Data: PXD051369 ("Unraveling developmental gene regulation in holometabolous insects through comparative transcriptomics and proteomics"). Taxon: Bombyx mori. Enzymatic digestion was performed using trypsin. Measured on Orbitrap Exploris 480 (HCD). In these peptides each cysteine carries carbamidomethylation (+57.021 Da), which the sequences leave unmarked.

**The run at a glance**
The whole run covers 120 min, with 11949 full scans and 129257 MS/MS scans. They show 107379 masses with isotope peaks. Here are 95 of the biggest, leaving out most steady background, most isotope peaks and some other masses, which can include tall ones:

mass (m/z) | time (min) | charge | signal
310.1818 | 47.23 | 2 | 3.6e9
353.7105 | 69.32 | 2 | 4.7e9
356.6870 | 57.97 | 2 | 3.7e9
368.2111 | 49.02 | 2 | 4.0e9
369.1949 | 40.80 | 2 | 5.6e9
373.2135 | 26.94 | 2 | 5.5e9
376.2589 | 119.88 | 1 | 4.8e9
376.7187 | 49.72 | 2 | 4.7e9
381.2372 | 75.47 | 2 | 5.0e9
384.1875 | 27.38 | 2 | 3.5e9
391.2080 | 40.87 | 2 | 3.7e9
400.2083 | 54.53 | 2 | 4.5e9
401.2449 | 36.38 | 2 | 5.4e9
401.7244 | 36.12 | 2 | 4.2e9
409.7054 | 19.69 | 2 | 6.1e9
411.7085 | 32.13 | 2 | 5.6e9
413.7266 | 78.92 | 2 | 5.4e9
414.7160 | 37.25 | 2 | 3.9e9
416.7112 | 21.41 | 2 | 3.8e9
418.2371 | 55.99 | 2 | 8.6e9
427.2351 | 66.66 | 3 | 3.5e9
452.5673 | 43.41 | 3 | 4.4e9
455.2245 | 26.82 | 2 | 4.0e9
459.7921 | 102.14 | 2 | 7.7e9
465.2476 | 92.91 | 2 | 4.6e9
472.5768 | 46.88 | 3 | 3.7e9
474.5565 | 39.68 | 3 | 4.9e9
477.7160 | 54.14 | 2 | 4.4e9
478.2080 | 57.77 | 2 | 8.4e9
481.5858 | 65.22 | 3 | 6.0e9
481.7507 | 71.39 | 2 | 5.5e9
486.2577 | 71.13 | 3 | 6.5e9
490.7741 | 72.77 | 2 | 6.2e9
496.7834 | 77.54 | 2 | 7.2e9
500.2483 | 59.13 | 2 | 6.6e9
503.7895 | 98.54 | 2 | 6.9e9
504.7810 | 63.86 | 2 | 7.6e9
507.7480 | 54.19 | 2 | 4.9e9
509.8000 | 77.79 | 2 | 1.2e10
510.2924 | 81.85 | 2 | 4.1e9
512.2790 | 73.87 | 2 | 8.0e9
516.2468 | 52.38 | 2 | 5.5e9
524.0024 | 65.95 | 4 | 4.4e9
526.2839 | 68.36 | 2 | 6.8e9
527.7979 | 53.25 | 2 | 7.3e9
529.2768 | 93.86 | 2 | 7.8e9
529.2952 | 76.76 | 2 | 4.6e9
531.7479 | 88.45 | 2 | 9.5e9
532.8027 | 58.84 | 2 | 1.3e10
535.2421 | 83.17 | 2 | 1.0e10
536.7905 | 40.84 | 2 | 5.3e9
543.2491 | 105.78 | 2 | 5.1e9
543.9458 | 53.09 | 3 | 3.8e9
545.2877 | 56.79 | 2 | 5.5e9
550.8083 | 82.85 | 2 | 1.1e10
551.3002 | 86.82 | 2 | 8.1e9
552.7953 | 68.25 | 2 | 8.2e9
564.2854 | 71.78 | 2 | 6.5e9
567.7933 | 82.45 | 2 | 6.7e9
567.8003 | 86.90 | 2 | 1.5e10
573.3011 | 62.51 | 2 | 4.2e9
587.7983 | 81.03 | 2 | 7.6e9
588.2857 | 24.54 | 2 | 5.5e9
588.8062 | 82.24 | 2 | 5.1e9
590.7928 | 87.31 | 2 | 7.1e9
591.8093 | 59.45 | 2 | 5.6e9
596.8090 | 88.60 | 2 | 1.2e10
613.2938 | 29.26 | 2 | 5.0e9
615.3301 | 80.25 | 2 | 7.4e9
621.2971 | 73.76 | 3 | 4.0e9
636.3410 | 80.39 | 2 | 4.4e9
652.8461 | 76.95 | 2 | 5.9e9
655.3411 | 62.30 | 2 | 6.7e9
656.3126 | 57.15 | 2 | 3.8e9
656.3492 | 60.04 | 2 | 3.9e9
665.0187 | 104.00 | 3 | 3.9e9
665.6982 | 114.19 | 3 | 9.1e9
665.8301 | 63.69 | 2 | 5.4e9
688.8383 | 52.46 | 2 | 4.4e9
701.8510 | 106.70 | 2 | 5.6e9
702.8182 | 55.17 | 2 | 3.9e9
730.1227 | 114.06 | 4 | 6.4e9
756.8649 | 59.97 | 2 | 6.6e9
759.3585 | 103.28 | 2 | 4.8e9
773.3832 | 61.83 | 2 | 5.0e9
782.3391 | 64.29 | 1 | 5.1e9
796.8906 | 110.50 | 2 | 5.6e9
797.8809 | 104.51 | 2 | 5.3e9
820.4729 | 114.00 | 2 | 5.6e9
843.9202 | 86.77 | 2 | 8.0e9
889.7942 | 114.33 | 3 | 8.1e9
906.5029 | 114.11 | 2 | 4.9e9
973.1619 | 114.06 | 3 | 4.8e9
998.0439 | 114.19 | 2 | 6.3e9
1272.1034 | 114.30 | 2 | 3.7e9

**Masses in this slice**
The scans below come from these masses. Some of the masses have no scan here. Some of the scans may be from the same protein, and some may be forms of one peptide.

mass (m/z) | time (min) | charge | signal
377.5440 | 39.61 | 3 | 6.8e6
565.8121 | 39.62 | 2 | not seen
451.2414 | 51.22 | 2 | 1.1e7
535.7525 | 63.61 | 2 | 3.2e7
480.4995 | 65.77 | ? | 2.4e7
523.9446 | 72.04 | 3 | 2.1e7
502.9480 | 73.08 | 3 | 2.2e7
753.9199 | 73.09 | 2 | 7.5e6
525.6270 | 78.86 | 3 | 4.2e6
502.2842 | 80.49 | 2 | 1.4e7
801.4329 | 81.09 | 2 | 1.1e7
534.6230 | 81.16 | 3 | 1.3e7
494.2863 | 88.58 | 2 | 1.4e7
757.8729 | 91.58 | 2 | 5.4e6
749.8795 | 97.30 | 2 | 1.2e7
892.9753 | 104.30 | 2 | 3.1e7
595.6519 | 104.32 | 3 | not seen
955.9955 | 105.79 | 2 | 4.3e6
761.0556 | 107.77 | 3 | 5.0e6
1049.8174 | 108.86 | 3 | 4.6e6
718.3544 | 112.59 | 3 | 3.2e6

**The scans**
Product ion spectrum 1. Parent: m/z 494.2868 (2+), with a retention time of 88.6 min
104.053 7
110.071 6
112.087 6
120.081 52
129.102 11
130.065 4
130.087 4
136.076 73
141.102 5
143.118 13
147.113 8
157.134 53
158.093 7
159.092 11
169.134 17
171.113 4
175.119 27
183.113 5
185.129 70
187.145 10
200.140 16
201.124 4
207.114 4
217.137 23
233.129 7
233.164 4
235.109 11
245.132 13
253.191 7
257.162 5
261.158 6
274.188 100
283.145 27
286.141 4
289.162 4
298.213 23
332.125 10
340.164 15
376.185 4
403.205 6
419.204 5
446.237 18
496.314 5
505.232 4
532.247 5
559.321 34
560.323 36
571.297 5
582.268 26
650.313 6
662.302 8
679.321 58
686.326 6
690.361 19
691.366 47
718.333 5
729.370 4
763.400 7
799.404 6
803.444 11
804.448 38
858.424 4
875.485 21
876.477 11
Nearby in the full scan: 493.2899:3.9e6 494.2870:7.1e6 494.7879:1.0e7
Assigned peaks: y1 +R = 175.12 | y2 +V = 274.19 | y4 +GD = 446.24 | y5 +I = 559.32 | y6 +M = 690.36 | y7 +L = 803.44 | b2 +LA = 185.13 | b3 +L = 298.21 | y1-NH3 = 158.09 | y2-NH3 = 257.16 | a2 = 157.13 | internal IGD = 286.14 | imm(M) = 104.05 | imm(R-NH3) = 112.09
Candidate: LALMIGDVR [0.99]
Protein: Cellular retinaldehyde-binding protein (732889, Q1HQ95)

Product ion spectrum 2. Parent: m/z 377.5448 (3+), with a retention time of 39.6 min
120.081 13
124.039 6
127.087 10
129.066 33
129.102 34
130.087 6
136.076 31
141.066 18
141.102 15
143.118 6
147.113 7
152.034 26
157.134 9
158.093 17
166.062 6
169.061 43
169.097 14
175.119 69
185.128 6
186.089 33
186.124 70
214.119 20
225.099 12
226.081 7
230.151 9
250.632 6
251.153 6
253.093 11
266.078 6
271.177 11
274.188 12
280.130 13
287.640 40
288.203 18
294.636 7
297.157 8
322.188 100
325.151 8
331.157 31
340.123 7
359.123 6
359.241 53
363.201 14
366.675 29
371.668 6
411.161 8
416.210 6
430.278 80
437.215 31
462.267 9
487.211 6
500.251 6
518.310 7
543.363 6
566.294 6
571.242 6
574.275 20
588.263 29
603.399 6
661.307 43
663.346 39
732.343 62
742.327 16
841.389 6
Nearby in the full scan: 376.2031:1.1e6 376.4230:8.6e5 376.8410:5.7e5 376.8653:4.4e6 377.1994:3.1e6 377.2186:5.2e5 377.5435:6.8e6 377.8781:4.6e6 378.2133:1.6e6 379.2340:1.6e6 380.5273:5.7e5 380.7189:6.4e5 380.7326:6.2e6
Assigned peaks: y1 +R = 175.12 | y2 +I = 288.20 | y3 +A = 359.24 | y4 +A = 430.28 | y5 +L = 543.36 | b2 +TK = 230.15 | b5 +DQD = 588.26 | b5²⁺ = 294.64 | y1-NH3 = 158.09 | y2-NH3 = 271.18 | b5-NH3 = 571.24 | internal DQD = 359.12
Candidate: TKDQDLAAIR [0.99]
Protein: Cellular retinaldehyde-binding protein (732889, Q1HQ95)

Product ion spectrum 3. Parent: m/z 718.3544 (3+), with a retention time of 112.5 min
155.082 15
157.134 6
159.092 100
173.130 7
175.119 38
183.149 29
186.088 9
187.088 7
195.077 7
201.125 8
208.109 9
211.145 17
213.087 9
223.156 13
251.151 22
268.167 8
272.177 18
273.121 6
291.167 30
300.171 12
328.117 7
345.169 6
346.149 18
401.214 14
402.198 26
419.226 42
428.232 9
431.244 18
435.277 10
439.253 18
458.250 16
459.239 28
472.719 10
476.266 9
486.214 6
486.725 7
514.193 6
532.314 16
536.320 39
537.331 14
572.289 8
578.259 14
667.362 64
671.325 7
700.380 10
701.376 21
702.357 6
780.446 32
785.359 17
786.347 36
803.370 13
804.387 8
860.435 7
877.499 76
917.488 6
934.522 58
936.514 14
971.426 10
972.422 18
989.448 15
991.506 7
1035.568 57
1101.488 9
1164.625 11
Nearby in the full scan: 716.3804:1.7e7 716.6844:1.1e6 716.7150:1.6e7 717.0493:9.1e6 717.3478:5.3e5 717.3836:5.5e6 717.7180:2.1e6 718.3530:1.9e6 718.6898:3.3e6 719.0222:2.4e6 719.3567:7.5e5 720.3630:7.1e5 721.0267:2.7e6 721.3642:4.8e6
Assigned peaks: y1 +R = 175.12 | y3 +FL = 435.28 | y4 +T = 536.32 | y5 +M = 667.36 | y6 +L = 780.45 | y7 +P = 877.50 | y7²⁺ = 439.25 | y8 +G = 934.52 | y9 +T = 1035.57 | b4 = 476.27 | b7 +PDD = 803.37 | b8 +W = 989.45 | y8-NH3 = 917.49 | b2-H2O = 208.11 | b3-H2O = 345.17 | b3-NH3 = 346.15 | b4-H2O = 458.25 | b4-NH3 = 459.24 | b7-H2O = 785.36 | b7-NH3 = 786.35 | b8-NH3 = 972.42 | internal GP = 155.08 | internal LP-CO = 183.15 | internal LP = 211.15 | internal PD = 213.09 | internal HL-CO = 223.16 | internal HL = 251.15 | internal GPL = 268.17 | internal PDD = 328.12 | internal PDDW = 514.19 | imm(W) = 159.09
Candidate: QPHLPDDWETGPLMTFLR [0.99]
Protein: Cellular retinaldehyde-binding protein (732889, Q1HQ95)

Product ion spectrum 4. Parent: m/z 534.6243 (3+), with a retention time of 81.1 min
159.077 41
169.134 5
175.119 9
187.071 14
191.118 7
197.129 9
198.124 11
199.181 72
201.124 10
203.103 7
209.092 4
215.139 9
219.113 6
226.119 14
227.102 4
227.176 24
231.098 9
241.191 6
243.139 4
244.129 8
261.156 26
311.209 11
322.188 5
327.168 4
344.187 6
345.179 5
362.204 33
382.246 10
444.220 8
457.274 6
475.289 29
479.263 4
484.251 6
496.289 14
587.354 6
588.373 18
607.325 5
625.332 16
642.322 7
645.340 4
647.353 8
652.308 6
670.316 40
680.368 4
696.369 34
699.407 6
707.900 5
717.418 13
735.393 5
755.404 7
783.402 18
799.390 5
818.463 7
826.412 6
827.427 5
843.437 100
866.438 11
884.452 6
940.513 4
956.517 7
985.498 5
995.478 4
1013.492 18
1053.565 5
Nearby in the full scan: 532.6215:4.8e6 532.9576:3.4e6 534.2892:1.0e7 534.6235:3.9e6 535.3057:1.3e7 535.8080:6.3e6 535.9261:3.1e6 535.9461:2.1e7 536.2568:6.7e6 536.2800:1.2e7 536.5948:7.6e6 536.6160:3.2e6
Assigned peaks: y2 +NK = 261.16 | y3 +T = 362.20 | y4 +L = 475.29 | y5 +I = 588.37 | y6 +E = 717.42 | y7 +T = 818.46 | y12²⁺ = 707.90 | b2 +DA = 187.07 | b4 +TR = 444.22 | b6 +PE = 670.32 | b7 +L = 783.40 | b8 +T = 884.45 | b9 +E = 1013.49 | y2-NH3 = 244.13 | y3-NH3 = 345.18 | y4-H2O = 457.27 | y6-H2O = 699.41 | b6-H2O = 652.31 | b8-H2O = 866.44 | b9-H2O = 995.48 | a2 = 159.08 | a6 = 642.32 | a7 = 755.40 | a9 = 985.50 | internal TRPE = 484.25 | internal RPEL = 496.29
Candidate: DATRPELTEILTNK with an M+1 precursor [0.99]
Protein: Cellular retinaldehyde-binding protein (732889, Q1HQ95)

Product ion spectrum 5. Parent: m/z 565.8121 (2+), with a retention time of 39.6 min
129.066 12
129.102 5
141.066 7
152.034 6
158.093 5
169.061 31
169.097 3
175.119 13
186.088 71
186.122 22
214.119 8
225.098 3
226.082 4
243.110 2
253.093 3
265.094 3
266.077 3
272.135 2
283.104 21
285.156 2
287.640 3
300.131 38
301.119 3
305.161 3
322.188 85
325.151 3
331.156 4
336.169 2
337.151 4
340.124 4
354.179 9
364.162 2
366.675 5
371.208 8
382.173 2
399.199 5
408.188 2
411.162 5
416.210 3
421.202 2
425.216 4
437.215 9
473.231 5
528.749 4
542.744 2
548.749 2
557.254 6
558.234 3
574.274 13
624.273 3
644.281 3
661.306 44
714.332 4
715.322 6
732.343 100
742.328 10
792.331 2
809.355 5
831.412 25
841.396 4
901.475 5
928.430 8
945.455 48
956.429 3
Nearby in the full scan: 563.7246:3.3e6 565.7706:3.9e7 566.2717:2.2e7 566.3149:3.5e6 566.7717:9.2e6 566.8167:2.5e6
Assigned peaks: y1 +R = 175.12 | y8 = 901.48 | b4 = 473.23 | y1-NH3 = 158.09
Candidate: TKDQDLAAIR [0.90]
Protein: Cellular retinaldehyde-binding protein (732889, Q1HQ95)

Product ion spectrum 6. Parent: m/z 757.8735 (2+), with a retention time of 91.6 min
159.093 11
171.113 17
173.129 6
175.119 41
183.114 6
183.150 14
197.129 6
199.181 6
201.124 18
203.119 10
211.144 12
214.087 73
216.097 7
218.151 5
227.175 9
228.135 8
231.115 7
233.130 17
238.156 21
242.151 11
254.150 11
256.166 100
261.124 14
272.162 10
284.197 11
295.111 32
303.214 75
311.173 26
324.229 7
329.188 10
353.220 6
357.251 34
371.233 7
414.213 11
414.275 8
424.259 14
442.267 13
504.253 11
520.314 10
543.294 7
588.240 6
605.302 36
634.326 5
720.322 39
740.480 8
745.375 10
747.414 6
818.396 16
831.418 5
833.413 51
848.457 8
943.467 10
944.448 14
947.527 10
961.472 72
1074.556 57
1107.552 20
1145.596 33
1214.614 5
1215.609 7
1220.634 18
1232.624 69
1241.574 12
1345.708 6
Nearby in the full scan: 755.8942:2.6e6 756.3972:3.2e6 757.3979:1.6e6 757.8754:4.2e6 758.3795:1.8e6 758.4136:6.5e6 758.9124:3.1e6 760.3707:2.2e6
Assigned peaks: y3 +PIK = 357.25 | y4 +Y = 520.31 | y7 +QEA = 848.46 | y8 +V = 947.53 | y9 +C = 1107.55 | y10 +I = 1220.63 | b2 +FM(+15.99) = 295.11 | b2-CH4SO = 231.12
Candidate: FM(+15.99)ICVQEAYPIK [0.90]
Protein: Cellular retinaldehyde-binding protein (732889, Q1HQ95)

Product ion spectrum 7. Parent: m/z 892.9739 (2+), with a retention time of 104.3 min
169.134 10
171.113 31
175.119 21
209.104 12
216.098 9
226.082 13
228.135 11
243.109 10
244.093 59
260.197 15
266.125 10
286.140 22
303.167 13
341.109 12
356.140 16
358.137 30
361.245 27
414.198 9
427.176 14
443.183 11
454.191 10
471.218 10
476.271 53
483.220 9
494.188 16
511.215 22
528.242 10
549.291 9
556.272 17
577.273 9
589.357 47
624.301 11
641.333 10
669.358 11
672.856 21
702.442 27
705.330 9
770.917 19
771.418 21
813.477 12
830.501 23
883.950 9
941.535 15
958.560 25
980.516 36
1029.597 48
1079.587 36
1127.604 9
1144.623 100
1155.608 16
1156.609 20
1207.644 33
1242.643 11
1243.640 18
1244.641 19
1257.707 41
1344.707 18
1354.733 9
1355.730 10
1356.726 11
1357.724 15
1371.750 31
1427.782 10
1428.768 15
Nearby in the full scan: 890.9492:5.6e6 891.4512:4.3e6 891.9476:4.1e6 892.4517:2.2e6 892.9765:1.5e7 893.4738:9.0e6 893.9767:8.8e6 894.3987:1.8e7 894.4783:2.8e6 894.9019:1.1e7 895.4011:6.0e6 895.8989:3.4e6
Assigned peaks: y2 +LK = 260.20 | y3 +T = 361.25 | y4 +D = 476.27 | y5 +I = 589.36 | y6 +I = 702.44 | y7 +Q = 830.50 | y8 +Q = 958.56 | y9 +A = 1029.60 | y10 +D = 1144.62 | y11 +L = 1257.71 | y12 +N = 1371.75 | b2 +GI = 171.11 | b3 +D = 286.14 | b4 +Q = 414.20 | b5 +N = 528.24 | b6 +L = 641.33 | y7-NH3 = 813.48 | y8-NH3 = 941.54 | y10-NH3 = 1127.60 | y12-NH3 = 1354.73 | b5-NH3 = 511.22 | b6-NH3 = 624.30 | internal DQ-CO = 216.10 | internal NL = 228.14 | internal QN = 243.11 | internal DQ = 244.09 | internal DQN = 358.14 | internal IDQN = 471.22 | y12-NH3 13C = 1355.73 | y12-NH3 13C2 = 1356.73 | y12-NH3 13C3 = 1357.72
Candidate: GIDQNLDAQQIIDTLK [0.99]
Protein: Cellular retinaldehyde-binding protein (732889, Q1HQ95)

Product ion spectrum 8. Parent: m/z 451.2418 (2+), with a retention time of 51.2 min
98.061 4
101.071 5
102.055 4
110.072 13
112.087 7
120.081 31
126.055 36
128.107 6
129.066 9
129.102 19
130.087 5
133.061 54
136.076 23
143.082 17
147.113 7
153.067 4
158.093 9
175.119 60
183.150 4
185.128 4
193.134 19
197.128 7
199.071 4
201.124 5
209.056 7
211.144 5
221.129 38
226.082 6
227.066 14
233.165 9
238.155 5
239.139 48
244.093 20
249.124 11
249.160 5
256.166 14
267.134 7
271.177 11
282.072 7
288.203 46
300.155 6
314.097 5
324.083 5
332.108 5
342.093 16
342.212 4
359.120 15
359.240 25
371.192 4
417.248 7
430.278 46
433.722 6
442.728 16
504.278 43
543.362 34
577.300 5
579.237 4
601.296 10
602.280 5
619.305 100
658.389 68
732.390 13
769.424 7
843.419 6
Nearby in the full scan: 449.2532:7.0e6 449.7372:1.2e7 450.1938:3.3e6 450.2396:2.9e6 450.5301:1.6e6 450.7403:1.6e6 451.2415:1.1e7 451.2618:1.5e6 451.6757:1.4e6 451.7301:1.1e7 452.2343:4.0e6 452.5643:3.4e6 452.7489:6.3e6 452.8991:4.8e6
Relative to scan 2, this peptide measures about 229.14 Da lighter. Shared peaks include scan 2's y1, y2, y3, y4 and y5. Moved by the same mass: scan 2's b5 to 359.12 (b3 here).
Assigned peaks: y1 +R = 175.12 | y2 +I = 288.20 | y3 +A = 359.24 | y4 +A = 430.28 | y5 +L = 543.36 | y6 +D = 658.39 | b2 +DQ = 244.09 | b3 +D = 359.12 | y1-NH3 = 158.09 | y2-NH3 = 271.18 | y3-NH3 = 342.21 | y7-NH3 = 769.42 | b2-H2O = 226.08 | b2-NH3 = 227.07 | b3-NH3 = 342.09 | precursor-NH3²⁺ = 442.73 | internal LAA = 256.17 | internal DLA = 300.16 | internal DLAA = 371.19 | imm(Q) = 101.07 | imm(R-NH3) = 112.09
Candidate: DQDLAAIR [0.98]
Protein: Cellular retinaldehyde-binding protein (732889, Q1HQ95)

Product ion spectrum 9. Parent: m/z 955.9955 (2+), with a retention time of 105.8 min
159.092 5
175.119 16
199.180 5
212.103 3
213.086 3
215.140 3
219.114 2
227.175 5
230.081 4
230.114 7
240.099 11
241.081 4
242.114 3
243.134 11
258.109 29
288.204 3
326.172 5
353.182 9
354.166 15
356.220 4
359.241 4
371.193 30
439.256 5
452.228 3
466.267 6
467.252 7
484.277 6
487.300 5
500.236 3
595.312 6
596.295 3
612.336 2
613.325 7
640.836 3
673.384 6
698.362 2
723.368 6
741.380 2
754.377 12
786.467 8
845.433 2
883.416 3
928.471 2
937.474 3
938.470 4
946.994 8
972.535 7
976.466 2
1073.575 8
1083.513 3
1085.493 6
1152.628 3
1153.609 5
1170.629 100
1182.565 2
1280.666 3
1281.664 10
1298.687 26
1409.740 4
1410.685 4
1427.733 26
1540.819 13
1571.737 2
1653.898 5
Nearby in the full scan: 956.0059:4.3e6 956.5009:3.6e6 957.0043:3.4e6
Assigned peaks: y1 +R = 175.12 | y2 +I = 288.20 | y3 +A = 359.24 | y4 +Q = 487.30 | y5 +W = 673.38 | y6 +L = 786.47 | y8 +GE = 972.54 | y9 +T = 1073.58 | y10 +P = 1170.63 | y11 +Q = 1298.69 | y12 +E = 1427.73 | y13 +L = 1540.82 | y14 +L = 1653.90 | b2 +QE = 258.11 | b3 +L = 371.19 | b4 +L = 484.28 | b5 +E = 613.33 | b6 +Q = 741.38 | y10-H2O = 1152.63 | y10-NH3 = 1153.61 | y11-NH3 = 1281.66 | y11-H2O²⁺ = 640.84 | b2-H2O = 240.10 | b2-NH3 = 241.08 | b3-H2O = 353.18 | b3-NH3 = 354.17 | b4-H2O = 466.27 | b4-NH3 = 467.25 | b5-H2O = 595.31 | b5-NH3 = 596.30 | b6-H2O = 723.37 | a2 = 230.11 | precursor-H2O²⁺ = 946.99 | internal LL-CO = 199.18 | internal EL-CO = 215.14 | internal LL = 227.18 | internal EL = 243.13 | internal ELL = 356.22 | imm(W) = 159.09
Candidate: QELLEQPTGELWQAIR [0.90]
Protein: Cellular retinaldehyde-binding protein (732889, Q1HQ95)

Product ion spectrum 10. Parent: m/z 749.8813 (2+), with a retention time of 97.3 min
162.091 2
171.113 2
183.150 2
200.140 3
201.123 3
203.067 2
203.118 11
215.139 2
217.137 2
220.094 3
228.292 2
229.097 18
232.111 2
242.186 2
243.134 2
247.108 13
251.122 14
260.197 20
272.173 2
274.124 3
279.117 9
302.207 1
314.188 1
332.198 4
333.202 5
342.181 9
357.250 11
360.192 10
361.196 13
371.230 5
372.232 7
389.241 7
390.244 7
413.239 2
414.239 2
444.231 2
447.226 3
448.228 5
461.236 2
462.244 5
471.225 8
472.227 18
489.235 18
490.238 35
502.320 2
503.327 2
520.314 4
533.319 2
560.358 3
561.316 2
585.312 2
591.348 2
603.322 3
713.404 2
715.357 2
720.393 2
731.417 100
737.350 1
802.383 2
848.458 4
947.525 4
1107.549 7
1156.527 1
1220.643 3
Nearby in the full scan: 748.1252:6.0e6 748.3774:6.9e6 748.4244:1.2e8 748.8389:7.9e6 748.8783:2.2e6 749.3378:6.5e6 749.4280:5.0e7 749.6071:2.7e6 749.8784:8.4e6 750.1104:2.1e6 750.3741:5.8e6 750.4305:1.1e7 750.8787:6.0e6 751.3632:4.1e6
Against scan 6, the neutral mass is about 15.98 Da lighter. Shared peaks include that scan's y3, y4, y7, y8, y9 and y10.
Assigned peaks: y2 +IK = 260.20 | y3 +P = 357.25 | y4 +Y = 520.31 | y5 +A = 591.35 | y6 +E = 720.39 | y7 +Q = 848.46 | y8 +V = 947.53 | y9 +C = 1107.55 | y10 +I = 1220.64 | b2 +FM = 279.12 | y2-H2O = 242.19 | a2 = 251.12
Candidate: FMICVQEAYPIK [0.90]
Protein: Cellular retinaldehyde-binding protein (732889, Q1HQ95)

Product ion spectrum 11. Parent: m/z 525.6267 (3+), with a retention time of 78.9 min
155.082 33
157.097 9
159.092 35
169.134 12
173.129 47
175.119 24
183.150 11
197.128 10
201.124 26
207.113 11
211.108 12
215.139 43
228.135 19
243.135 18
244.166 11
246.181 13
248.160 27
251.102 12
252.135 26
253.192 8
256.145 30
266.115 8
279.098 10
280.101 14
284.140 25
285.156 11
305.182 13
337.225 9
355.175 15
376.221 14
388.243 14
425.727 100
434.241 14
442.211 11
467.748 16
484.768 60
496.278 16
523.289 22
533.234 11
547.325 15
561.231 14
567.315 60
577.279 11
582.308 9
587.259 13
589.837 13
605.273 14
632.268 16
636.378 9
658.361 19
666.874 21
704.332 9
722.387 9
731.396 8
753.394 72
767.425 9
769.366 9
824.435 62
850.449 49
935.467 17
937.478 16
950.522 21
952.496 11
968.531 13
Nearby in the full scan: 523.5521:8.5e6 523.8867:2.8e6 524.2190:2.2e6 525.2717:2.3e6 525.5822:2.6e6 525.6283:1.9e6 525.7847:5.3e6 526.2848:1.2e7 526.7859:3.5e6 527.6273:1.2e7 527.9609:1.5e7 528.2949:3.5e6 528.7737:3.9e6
Assigned peaks: y1 +R = 175.12 | y3 +GR = 388.24 | y4²⁺ +N(+0.98) = 252.14 | y9 = 968.53 | y9²⁺ = 484.77 | y11²⁺ +PL = 589.84 | y13²⁺ +GP = 666.87 | y14²⁺ +E = 731.40 | b2 +IE = 243.14 | y9-H2O = 950.52 | y13-NH3²⁺ = 658.36 | y14-H2O²⁺ = 722.39 | a2 = 215.14
Candidate: IEGPPLPGITPN(+0.98)GRR [0.90]
Protein: Cellular retinaldehyde-binding protein (732889, Q1HQ95)

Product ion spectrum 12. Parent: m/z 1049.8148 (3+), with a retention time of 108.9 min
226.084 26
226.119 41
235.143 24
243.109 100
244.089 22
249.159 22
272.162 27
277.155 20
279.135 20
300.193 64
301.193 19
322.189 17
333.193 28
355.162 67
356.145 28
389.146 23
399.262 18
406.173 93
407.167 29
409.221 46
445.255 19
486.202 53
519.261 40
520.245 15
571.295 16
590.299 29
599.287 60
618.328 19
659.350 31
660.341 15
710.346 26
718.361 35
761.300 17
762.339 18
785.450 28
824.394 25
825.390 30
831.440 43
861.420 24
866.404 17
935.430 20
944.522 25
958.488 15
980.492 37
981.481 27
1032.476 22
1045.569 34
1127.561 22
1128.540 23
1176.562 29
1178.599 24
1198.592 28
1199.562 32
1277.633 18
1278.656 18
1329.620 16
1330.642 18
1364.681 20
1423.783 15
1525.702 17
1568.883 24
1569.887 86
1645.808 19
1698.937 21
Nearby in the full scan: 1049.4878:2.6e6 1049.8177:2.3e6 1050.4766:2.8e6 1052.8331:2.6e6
Assigned peaks: y2 +WK = 333.19 | y4 +EQ = 590.30 | y5 +Q = 718.36 | y6 +L = 831.44 | y7 +L = 944.52 | y8 +T = 1045.57 | y10 +TM = 1277.63 | y11 +S = 1364.68 | y20²⁺ = 1199.56 | y22²⁺ +EM = 1329.62 | b7 = 861.42 | b8 +P = 958.49 | b5-H2O = 599.29 | a2 = 235.14 | internal GGQ = 243.11 | internal PQE = 355.16 | internal PEE = 356.15 | internal YGGQ = 406.17 | internal PQEM = 486.20
Candidate: YVPQEMLPEEYGGQCSTMTLLQEQWK with an M+2 precursor [0.85]
Protein: Cellular retinaldehyde-binding protein (732889, Q1HQ95)

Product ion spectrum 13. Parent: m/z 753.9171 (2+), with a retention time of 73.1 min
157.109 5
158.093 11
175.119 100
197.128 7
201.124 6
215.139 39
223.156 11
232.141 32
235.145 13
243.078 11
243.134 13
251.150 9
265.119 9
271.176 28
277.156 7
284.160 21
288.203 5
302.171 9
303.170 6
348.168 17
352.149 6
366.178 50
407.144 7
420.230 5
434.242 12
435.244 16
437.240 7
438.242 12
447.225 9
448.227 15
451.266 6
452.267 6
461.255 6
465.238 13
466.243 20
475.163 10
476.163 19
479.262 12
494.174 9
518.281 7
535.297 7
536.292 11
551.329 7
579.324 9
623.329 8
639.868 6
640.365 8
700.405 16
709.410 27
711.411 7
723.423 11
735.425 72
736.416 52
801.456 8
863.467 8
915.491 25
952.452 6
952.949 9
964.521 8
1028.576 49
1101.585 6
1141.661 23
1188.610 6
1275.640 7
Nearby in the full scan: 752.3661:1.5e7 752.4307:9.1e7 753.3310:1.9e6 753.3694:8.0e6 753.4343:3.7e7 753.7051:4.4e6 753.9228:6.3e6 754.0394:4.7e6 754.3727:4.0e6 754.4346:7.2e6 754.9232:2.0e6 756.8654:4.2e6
Assigned peaks: y1 +R = 175.12 | y6 = 700.41 | y7 +T = 801.46 | y8 +N = 915.49 | y9 +I = 1028.58 | y10 +I = 1141.66 | y11²⁺ +H = 639.87 | b3 +EVH = 366.18 | b4 +I = 479.26 | y1-H2O = 157.11 | y1-NH3 = 158.09 | b3-H2O = 348.17 | b4-H2O = 461.26 | a2 = 201.12 | a4 = 451.27 | y11²⁺ 13C = 640.37
Candidate: EVHIINTSPLVER [0.99]
Protein: Cellular retinaldehyde-binding protein (732889, Q1HQ95)

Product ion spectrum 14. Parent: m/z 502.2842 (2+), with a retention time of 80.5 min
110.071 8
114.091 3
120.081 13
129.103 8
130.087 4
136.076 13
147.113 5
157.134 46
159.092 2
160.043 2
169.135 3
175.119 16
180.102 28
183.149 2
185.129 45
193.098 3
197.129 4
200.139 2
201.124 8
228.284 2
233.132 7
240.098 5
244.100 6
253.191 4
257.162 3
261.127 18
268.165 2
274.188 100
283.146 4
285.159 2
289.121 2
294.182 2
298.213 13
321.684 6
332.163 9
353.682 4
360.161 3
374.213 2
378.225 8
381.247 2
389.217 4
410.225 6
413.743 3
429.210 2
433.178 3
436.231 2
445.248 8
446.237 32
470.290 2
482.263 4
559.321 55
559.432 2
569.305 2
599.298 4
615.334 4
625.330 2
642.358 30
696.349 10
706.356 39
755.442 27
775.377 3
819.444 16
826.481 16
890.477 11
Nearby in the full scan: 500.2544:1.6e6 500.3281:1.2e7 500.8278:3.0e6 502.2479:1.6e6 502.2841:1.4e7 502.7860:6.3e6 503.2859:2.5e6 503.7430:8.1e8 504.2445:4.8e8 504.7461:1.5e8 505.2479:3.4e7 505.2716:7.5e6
Compared with scan 1, the neutral mass is about 15.99 Da heavier. The peaks in common include that scan's b2, b3, y1, y2, y4 and y5. Moved by the same mass: that scan's y6 to 706.36, y7 to 819.44.
Assigned peaks: y1 +R = 175.12 | y2 +V = 274.19 | y3 +D = 389.22 | y4 +G = 446.24 | y5 +I = 559.32 | y6 +M(+15.99) = 706.36 | y6²⁺ = 353.68 | y7 +L = 819.44 | y7²⁺ = 410.23 | y8 +A = 890.48 | b2 +LA = 185.13 | b3 +L = 298.21 | b4 +M(+15.99) = 445.25 | y2-NH3 = 257.16 | y4-NH3 = 429.21 | y6-CH4SO = 642.36 | y6-CH4SO²⁺ = 321.68 | y7-CH4SO = 755.44 | y7-CH4SO²⁺ = 378.23 | y8-CH4SO = 826.48 | b4-CH4SO = 381.25 | a2 = 157.13 | internal LM(+15.99)-CO = 233.13 | internal LM(+15.99) = 261.13 | internal ALM(+15.99) = 332.16 | internal LM(+15.99)I = 374.21 | internal M(+15.99)IGD = 433.18
Candidate: LALM(+15.99)IGDVR [0.99]
Protein: Cellular retinaldehyde-binding protein (732889, Q1HQ95)

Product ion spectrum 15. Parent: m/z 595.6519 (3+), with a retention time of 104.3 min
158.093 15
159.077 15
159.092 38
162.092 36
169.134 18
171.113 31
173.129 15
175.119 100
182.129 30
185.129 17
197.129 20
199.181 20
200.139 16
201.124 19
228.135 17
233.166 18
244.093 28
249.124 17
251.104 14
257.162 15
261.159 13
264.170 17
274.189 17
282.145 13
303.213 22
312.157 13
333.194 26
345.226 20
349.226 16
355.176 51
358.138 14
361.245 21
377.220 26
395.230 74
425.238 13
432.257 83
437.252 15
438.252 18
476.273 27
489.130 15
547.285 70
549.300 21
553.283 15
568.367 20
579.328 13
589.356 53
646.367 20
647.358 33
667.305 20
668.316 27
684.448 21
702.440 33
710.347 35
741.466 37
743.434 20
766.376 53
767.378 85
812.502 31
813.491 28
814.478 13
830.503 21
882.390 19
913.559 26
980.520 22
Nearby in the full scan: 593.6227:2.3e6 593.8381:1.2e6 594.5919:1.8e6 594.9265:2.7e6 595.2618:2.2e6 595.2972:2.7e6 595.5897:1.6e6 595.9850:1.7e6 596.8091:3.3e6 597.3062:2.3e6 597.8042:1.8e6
Same neutral mass as scan 7, at another charge and at about the same time. The peaks in common include scan 7's b2, y3, y4, y5, y6 and y7.
Assigned peaks: y3 +TLK = 361.25 | y4 +D = 476.27 | y5 +I = 589.36 | y6 +I = 702.44 | y7 +Q = 830.50 | b2 +GI = 171.11
Candidate: GIDQNLDAQQIIDTLK [0.90]
Protein: Cellular retinaldehyde-binding protein (732889, Q1HQ95)

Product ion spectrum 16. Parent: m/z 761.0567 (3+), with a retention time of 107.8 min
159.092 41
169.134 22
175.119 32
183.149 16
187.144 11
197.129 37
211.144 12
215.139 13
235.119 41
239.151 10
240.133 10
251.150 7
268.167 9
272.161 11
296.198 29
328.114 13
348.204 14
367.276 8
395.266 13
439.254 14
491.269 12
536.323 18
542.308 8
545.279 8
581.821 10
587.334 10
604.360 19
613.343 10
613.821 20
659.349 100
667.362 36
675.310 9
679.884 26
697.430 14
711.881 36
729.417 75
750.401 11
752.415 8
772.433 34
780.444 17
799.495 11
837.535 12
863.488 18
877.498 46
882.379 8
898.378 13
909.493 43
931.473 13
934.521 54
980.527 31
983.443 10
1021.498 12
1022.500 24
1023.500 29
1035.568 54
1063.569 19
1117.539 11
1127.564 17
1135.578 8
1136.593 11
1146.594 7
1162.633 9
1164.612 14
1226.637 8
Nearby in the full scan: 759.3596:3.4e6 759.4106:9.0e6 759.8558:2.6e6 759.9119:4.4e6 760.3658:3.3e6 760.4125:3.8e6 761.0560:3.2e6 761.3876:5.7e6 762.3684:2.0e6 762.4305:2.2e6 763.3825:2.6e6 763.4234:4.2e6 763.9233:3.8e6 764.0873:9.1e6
Against scan 3, the neutral mass is about 128.11 Da heavier. Recurring here: that scan's y1, y4, y5, y6, y7, y7²⁺, y8 and y9. Shifted by that mass: that scan's b4 to 604.36 (b5 here), b7 to 931.47 (b8 here), b8 to 1117.54 (b9 here).
Assigned peaks: y1 +R = 175.12 | y4 +TFL = 536.32 | y5 +M = 667.36 | y6 +L = 780.44 | y7 +P = 877.50 | y7²⁺ = 439.25 | y8 +G = 934.52 | y9 +T = 1035.57 | y10 +E = 1164.61 | b4 = 491.27 | b5 +L = 604.36 | b8 +PDD = 931.47 | b9 +W = 1117.54 | y10-H2O = 1146.59 | b2-H2O = 239.15 | b2-NH3 = 240.13 | b5-NH3 = 587.33 | internal GPL = 268.17 | internal PDD = 328.11 | internal PHL = 348.20 | internal PHLPDD = 675.31 | imm(W) = 159.09
Candidate: KQPHLPDDWETGPLMTFLR [0.99]
Protein: Cellular retinaldehyde-binding protein (732889, Q1HQ95)

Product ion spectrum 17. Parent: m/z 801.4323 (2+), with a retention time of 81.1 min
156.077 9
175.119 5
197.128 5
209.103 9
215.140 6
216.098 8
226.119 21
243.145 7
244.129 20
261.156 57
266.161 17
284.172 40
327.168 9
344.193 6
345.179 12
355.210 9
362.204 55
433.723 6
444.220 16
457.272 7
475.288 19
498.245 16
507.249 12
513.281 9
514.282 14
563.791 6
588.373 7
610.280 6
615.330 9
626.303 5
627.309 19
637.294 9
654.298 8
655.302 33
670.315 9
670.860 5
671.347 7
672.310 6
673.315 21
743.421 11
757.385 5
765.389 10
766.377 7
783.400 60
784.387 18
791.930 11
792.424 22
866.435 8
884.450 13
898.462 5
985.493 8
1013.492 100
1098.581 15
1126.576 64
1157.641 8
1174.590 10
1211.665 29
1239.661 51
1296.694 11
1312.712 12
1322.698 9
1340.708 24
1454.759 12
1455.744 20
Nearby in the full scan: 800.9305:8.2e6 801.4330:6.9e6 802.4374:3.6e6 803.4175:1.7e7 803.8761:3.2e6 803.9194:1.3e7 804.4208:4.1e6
Assigned peaks: y2 +NK = 261.16 | y3 +T = 362.20 | y4 +L = 475.29 | y5 +I = 588.37 | y10 = 1157.64 | y13²⁺ +ATR = 743.42 | b4 = 444.22 | b6 +PE = 670.32 | b7 +L = 783.40 | b8 +T = 884.45 | b9 +E = 1013.49 | b9²⁺ = 507.25 | b10 +I = 1126.58 | b10²⁺ = 563.79 | b11 +L = 1239.66 | b12 +T = 1340.71 | b12²⁺ = 670.86 | b13 +N = 1454.76 | y2-H2O = 243.15 | y2-NH3 = 244.13 | y3-H2O = 344.19 | y3-NH3 = 345.18 | b7-H2O = 765.39 | b7-NH3 = 766.38 | b8-H2O = 866.44 | b8-H2O²⁺ = 433.72 | b9-H2O²⁺ = 498.25 | b12-H2O = 1322.70 | a9 = 985.49 | a10 = 1098.58 | a11 = 1211.67 | a12 = 1312.71 | precursor-H2O²⁺ = 791.93 | precursor-NH3²⁺ = 792.42 | internal LT-H2O = 197.13 | internal LT = 215.14 | internal TN = 216.10 | internal TRP = 355.21
Candidate: DATRPELTEILTNK with an M+1 precursor [0.99]
Protein: Cellular retinaldehyde-binding protein (732889, Q1HQ95)

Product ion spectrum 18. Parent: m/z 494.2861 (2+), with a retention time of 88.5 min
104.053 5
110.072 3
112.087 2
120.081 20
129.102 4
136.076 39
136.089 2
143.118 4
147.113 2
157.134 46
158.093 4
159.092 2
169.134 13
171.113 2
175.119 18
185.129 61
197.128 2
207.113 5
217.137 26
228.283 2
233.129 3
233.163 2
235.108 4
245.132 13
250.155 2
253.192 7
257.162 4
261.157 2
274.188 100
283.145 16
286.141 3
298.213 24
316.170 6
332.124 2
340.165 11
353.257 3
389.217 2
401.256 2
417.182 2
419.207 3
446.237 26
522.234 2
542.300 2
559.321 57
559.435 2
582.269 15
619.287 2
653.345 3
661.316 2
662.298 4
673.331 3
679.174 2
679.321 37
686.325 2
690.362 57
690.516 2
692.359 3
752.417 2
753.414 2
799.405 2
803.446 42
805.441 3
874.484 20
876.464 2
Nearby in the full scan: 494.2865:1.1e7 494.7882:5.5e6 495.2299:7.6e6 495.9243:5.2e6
The same precursor as scan 1 and at about the same time. Recurring here: scan 1's b2, b3, y1, y2, y4, y5, y6 and y7.
Assigned peaks: y1 +R = 175.12 | y2 +V = 274.19 | y3 +D = 389.22 | y4 +G = 446.24 | y5 +I = 559.32 | y6 +M = 690.36 | y7 +L = 803.45 | y8 +A = 874.48 | b2 +LA = 185.13 | b3 +L = 298.21 | y1-NH3 = 158.09 | y2-NH3 = 257.16 | y6-NH3 = 673.33 | a2 = 157.13 | internal IG-CO = 143.12 | internal IG = 171.11 | internal LM-CO = 217.14 | internal LM = 245.13 | internal IGD = 286.14 | internal ALM = 316.17 | internal MIGD = 417.18 | imm(M) = 104.05 | imm(R-NH3) = 112.09
Candidate: LALMIGDVR [0.99]
Protein: Cellular retinaldehyde-binding protein (732889, Q1HQ95)

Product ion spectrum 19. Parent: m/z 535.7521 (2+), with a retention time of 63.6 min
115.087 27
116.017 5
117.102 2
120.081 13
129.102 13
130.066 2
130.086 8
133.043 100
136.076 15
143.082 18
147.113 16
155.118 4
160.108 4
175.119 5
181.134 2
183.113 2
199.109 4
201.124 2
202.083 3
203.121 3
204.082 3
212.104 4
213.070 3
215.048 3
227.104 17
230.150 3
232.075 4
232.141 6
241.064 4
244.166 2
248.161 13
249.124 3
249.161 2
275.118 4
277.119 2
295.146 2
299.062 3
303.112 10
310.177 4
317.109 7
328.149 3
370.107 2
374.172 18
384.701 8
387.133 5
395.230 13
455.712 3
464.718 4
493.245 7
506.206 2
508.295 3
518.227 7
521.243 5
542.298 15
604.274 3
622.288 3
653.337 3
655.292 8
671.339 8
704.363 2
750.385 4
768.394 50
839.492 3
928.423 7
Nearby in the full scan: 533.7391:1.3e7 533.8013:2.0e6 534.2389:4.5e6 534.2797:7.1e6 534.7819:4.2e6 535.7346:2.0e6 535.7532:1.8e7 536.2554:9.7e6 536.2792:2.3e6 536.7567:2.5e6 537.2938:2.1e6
Assigned peaks: y1 +K = 147.11 | y2 +T = 248.16 | y3 +F = 395.23 | y4 +F = 542.30 | y5 +E = 671.34 | y6 +P = 768.39 | y6²⁺ = 384.70 | y7 +C = 928.42 | y7²⁺ = 464.72 | b2 +AA = 143.08 | b3 +C = 303.11 | y1-H2O = 129.10 | y1-NH3 = 130.09 | y2-H2O = 230.15 | y6-H2O = 750.39 | y7-H2O²⁺ = 455.71 | a2 = 115.09 | a3 = 275.12 | internal PE-CO = 199.11 | internal AC-CO = 204.08 | internal PE = 227.10 | internal AC = 232.08 | internal FT = 249.12 | internal EF = 277.12 | internal FF = 295.15 | internal PEF = 374.17 | internal CPE = 387.13 | internal PEFF = 521.24 | internal PEFFT = 622.29 | imm(F) = 120.08 | imm(C(cam)) = 133.04
Candidate: AACPEFFTK [0.99]
Protein: Cellular retinaldehyde-binding protein (732889, Q1HQ95)

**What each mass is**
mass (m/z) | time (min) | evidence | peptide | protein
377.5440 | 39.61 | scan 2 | TKDQDLAAIR | Cellular retinaldehyde-binding protein (Q1HQ95)
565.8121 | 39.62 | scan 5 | TKDQDLAAIR | Cellular retinaldehyde-binding protein (Q1HQ95)
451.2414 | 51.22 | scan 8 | DQDLAAIR | Cellular retinaldehyde-binding protein (Q1HQ95)
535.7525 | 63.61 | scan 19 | AACPEFFTK | Cellular retinaldehyde-binding protein (Q1HQ95)
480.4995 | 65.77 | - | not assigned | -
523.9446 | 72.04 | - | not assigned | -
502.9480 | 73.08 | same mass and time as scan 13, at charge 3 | EVHIINTSPLVER | Cellular retinaldehyde-binding protein (Q1HQ95)
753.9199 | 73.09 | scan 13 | EVHIINTSPLVER | Cellular retinaldehyde-binding protein (Q1HQ95)
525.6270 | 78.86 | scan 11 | IEGPPLPGITPN(+0.98)GRR | Cellular retinaldehyde-binding protein (Q1HQ95)
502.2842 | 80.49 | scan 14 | LALM(+15.99)IGDVR | Cellular retinaldehyde-binding protein (Q1HQ95)
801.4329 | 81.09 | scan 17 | DATRPELTEILTNK with an M+1 precursor | Cellular retinaldehyde-binding protein (Q1HQ95)
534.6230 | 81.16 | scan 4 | DATRPELTEILTNK with an M+1 precursor | Cellular retinaldehyde-binding protein (Q1HQ95)
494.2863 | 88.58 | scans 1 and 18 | LALMIGDVR | Cellular retinaldehyde-binding protein (Q1HQ95)
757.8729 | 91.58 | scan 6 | FM(+15.99)ICVQEAYPIK | Cellular retinaldehyde-binding protein (Q1HQ95)
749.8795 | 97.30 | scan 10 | FMICVQEAYPIK | Cellular retinaldehyde-binding protein (Q1HQ95)
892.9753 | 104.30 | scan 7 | GIDQNLDAQQIIDTLK | Cellular retinaldehyde-binding protein (Q1HQ95)
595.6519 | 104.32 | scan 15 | GIDQNLDAQQIIDTLK | Cellular retinaldehyde-binding protein (Q1HQ95)
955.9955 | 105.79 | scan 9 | QELLEQPTGELWQAIR | Cellular retinaldehyde-binding protein (Q1HQ95)
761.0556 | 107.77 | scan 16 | KQPHLPDDWETGPLMTFLR | Cellular retinaldehyde-binding protein (Q1HQ95)
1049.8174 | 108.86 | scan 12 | YVPQEMLPEEYGGQCSTMTLLQEQWK with an M+2 precursor | Cellular retinaldehyde-binding protein (Q1HQ95)
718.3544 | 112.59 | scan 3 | QPHLPDDWETGPLMTFLR | Cellular retinaldehyde-binding protein (Q1HQ95)

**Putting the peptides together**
- Scans 1, 2, 3, 4, 5, 6, 7, 8, 9, 10, 11, 12, 13, 14, 15, 16, 17, 18 and 19: 13 peptides of Cellular retinaldehyde-binding protein (732889, Q1HQ95). These scans cover residues 5-20, 29-38, 43-61, 82-90, 92-120, 126-150, 186-197, 200-212 and 241-266 of its 312 residues.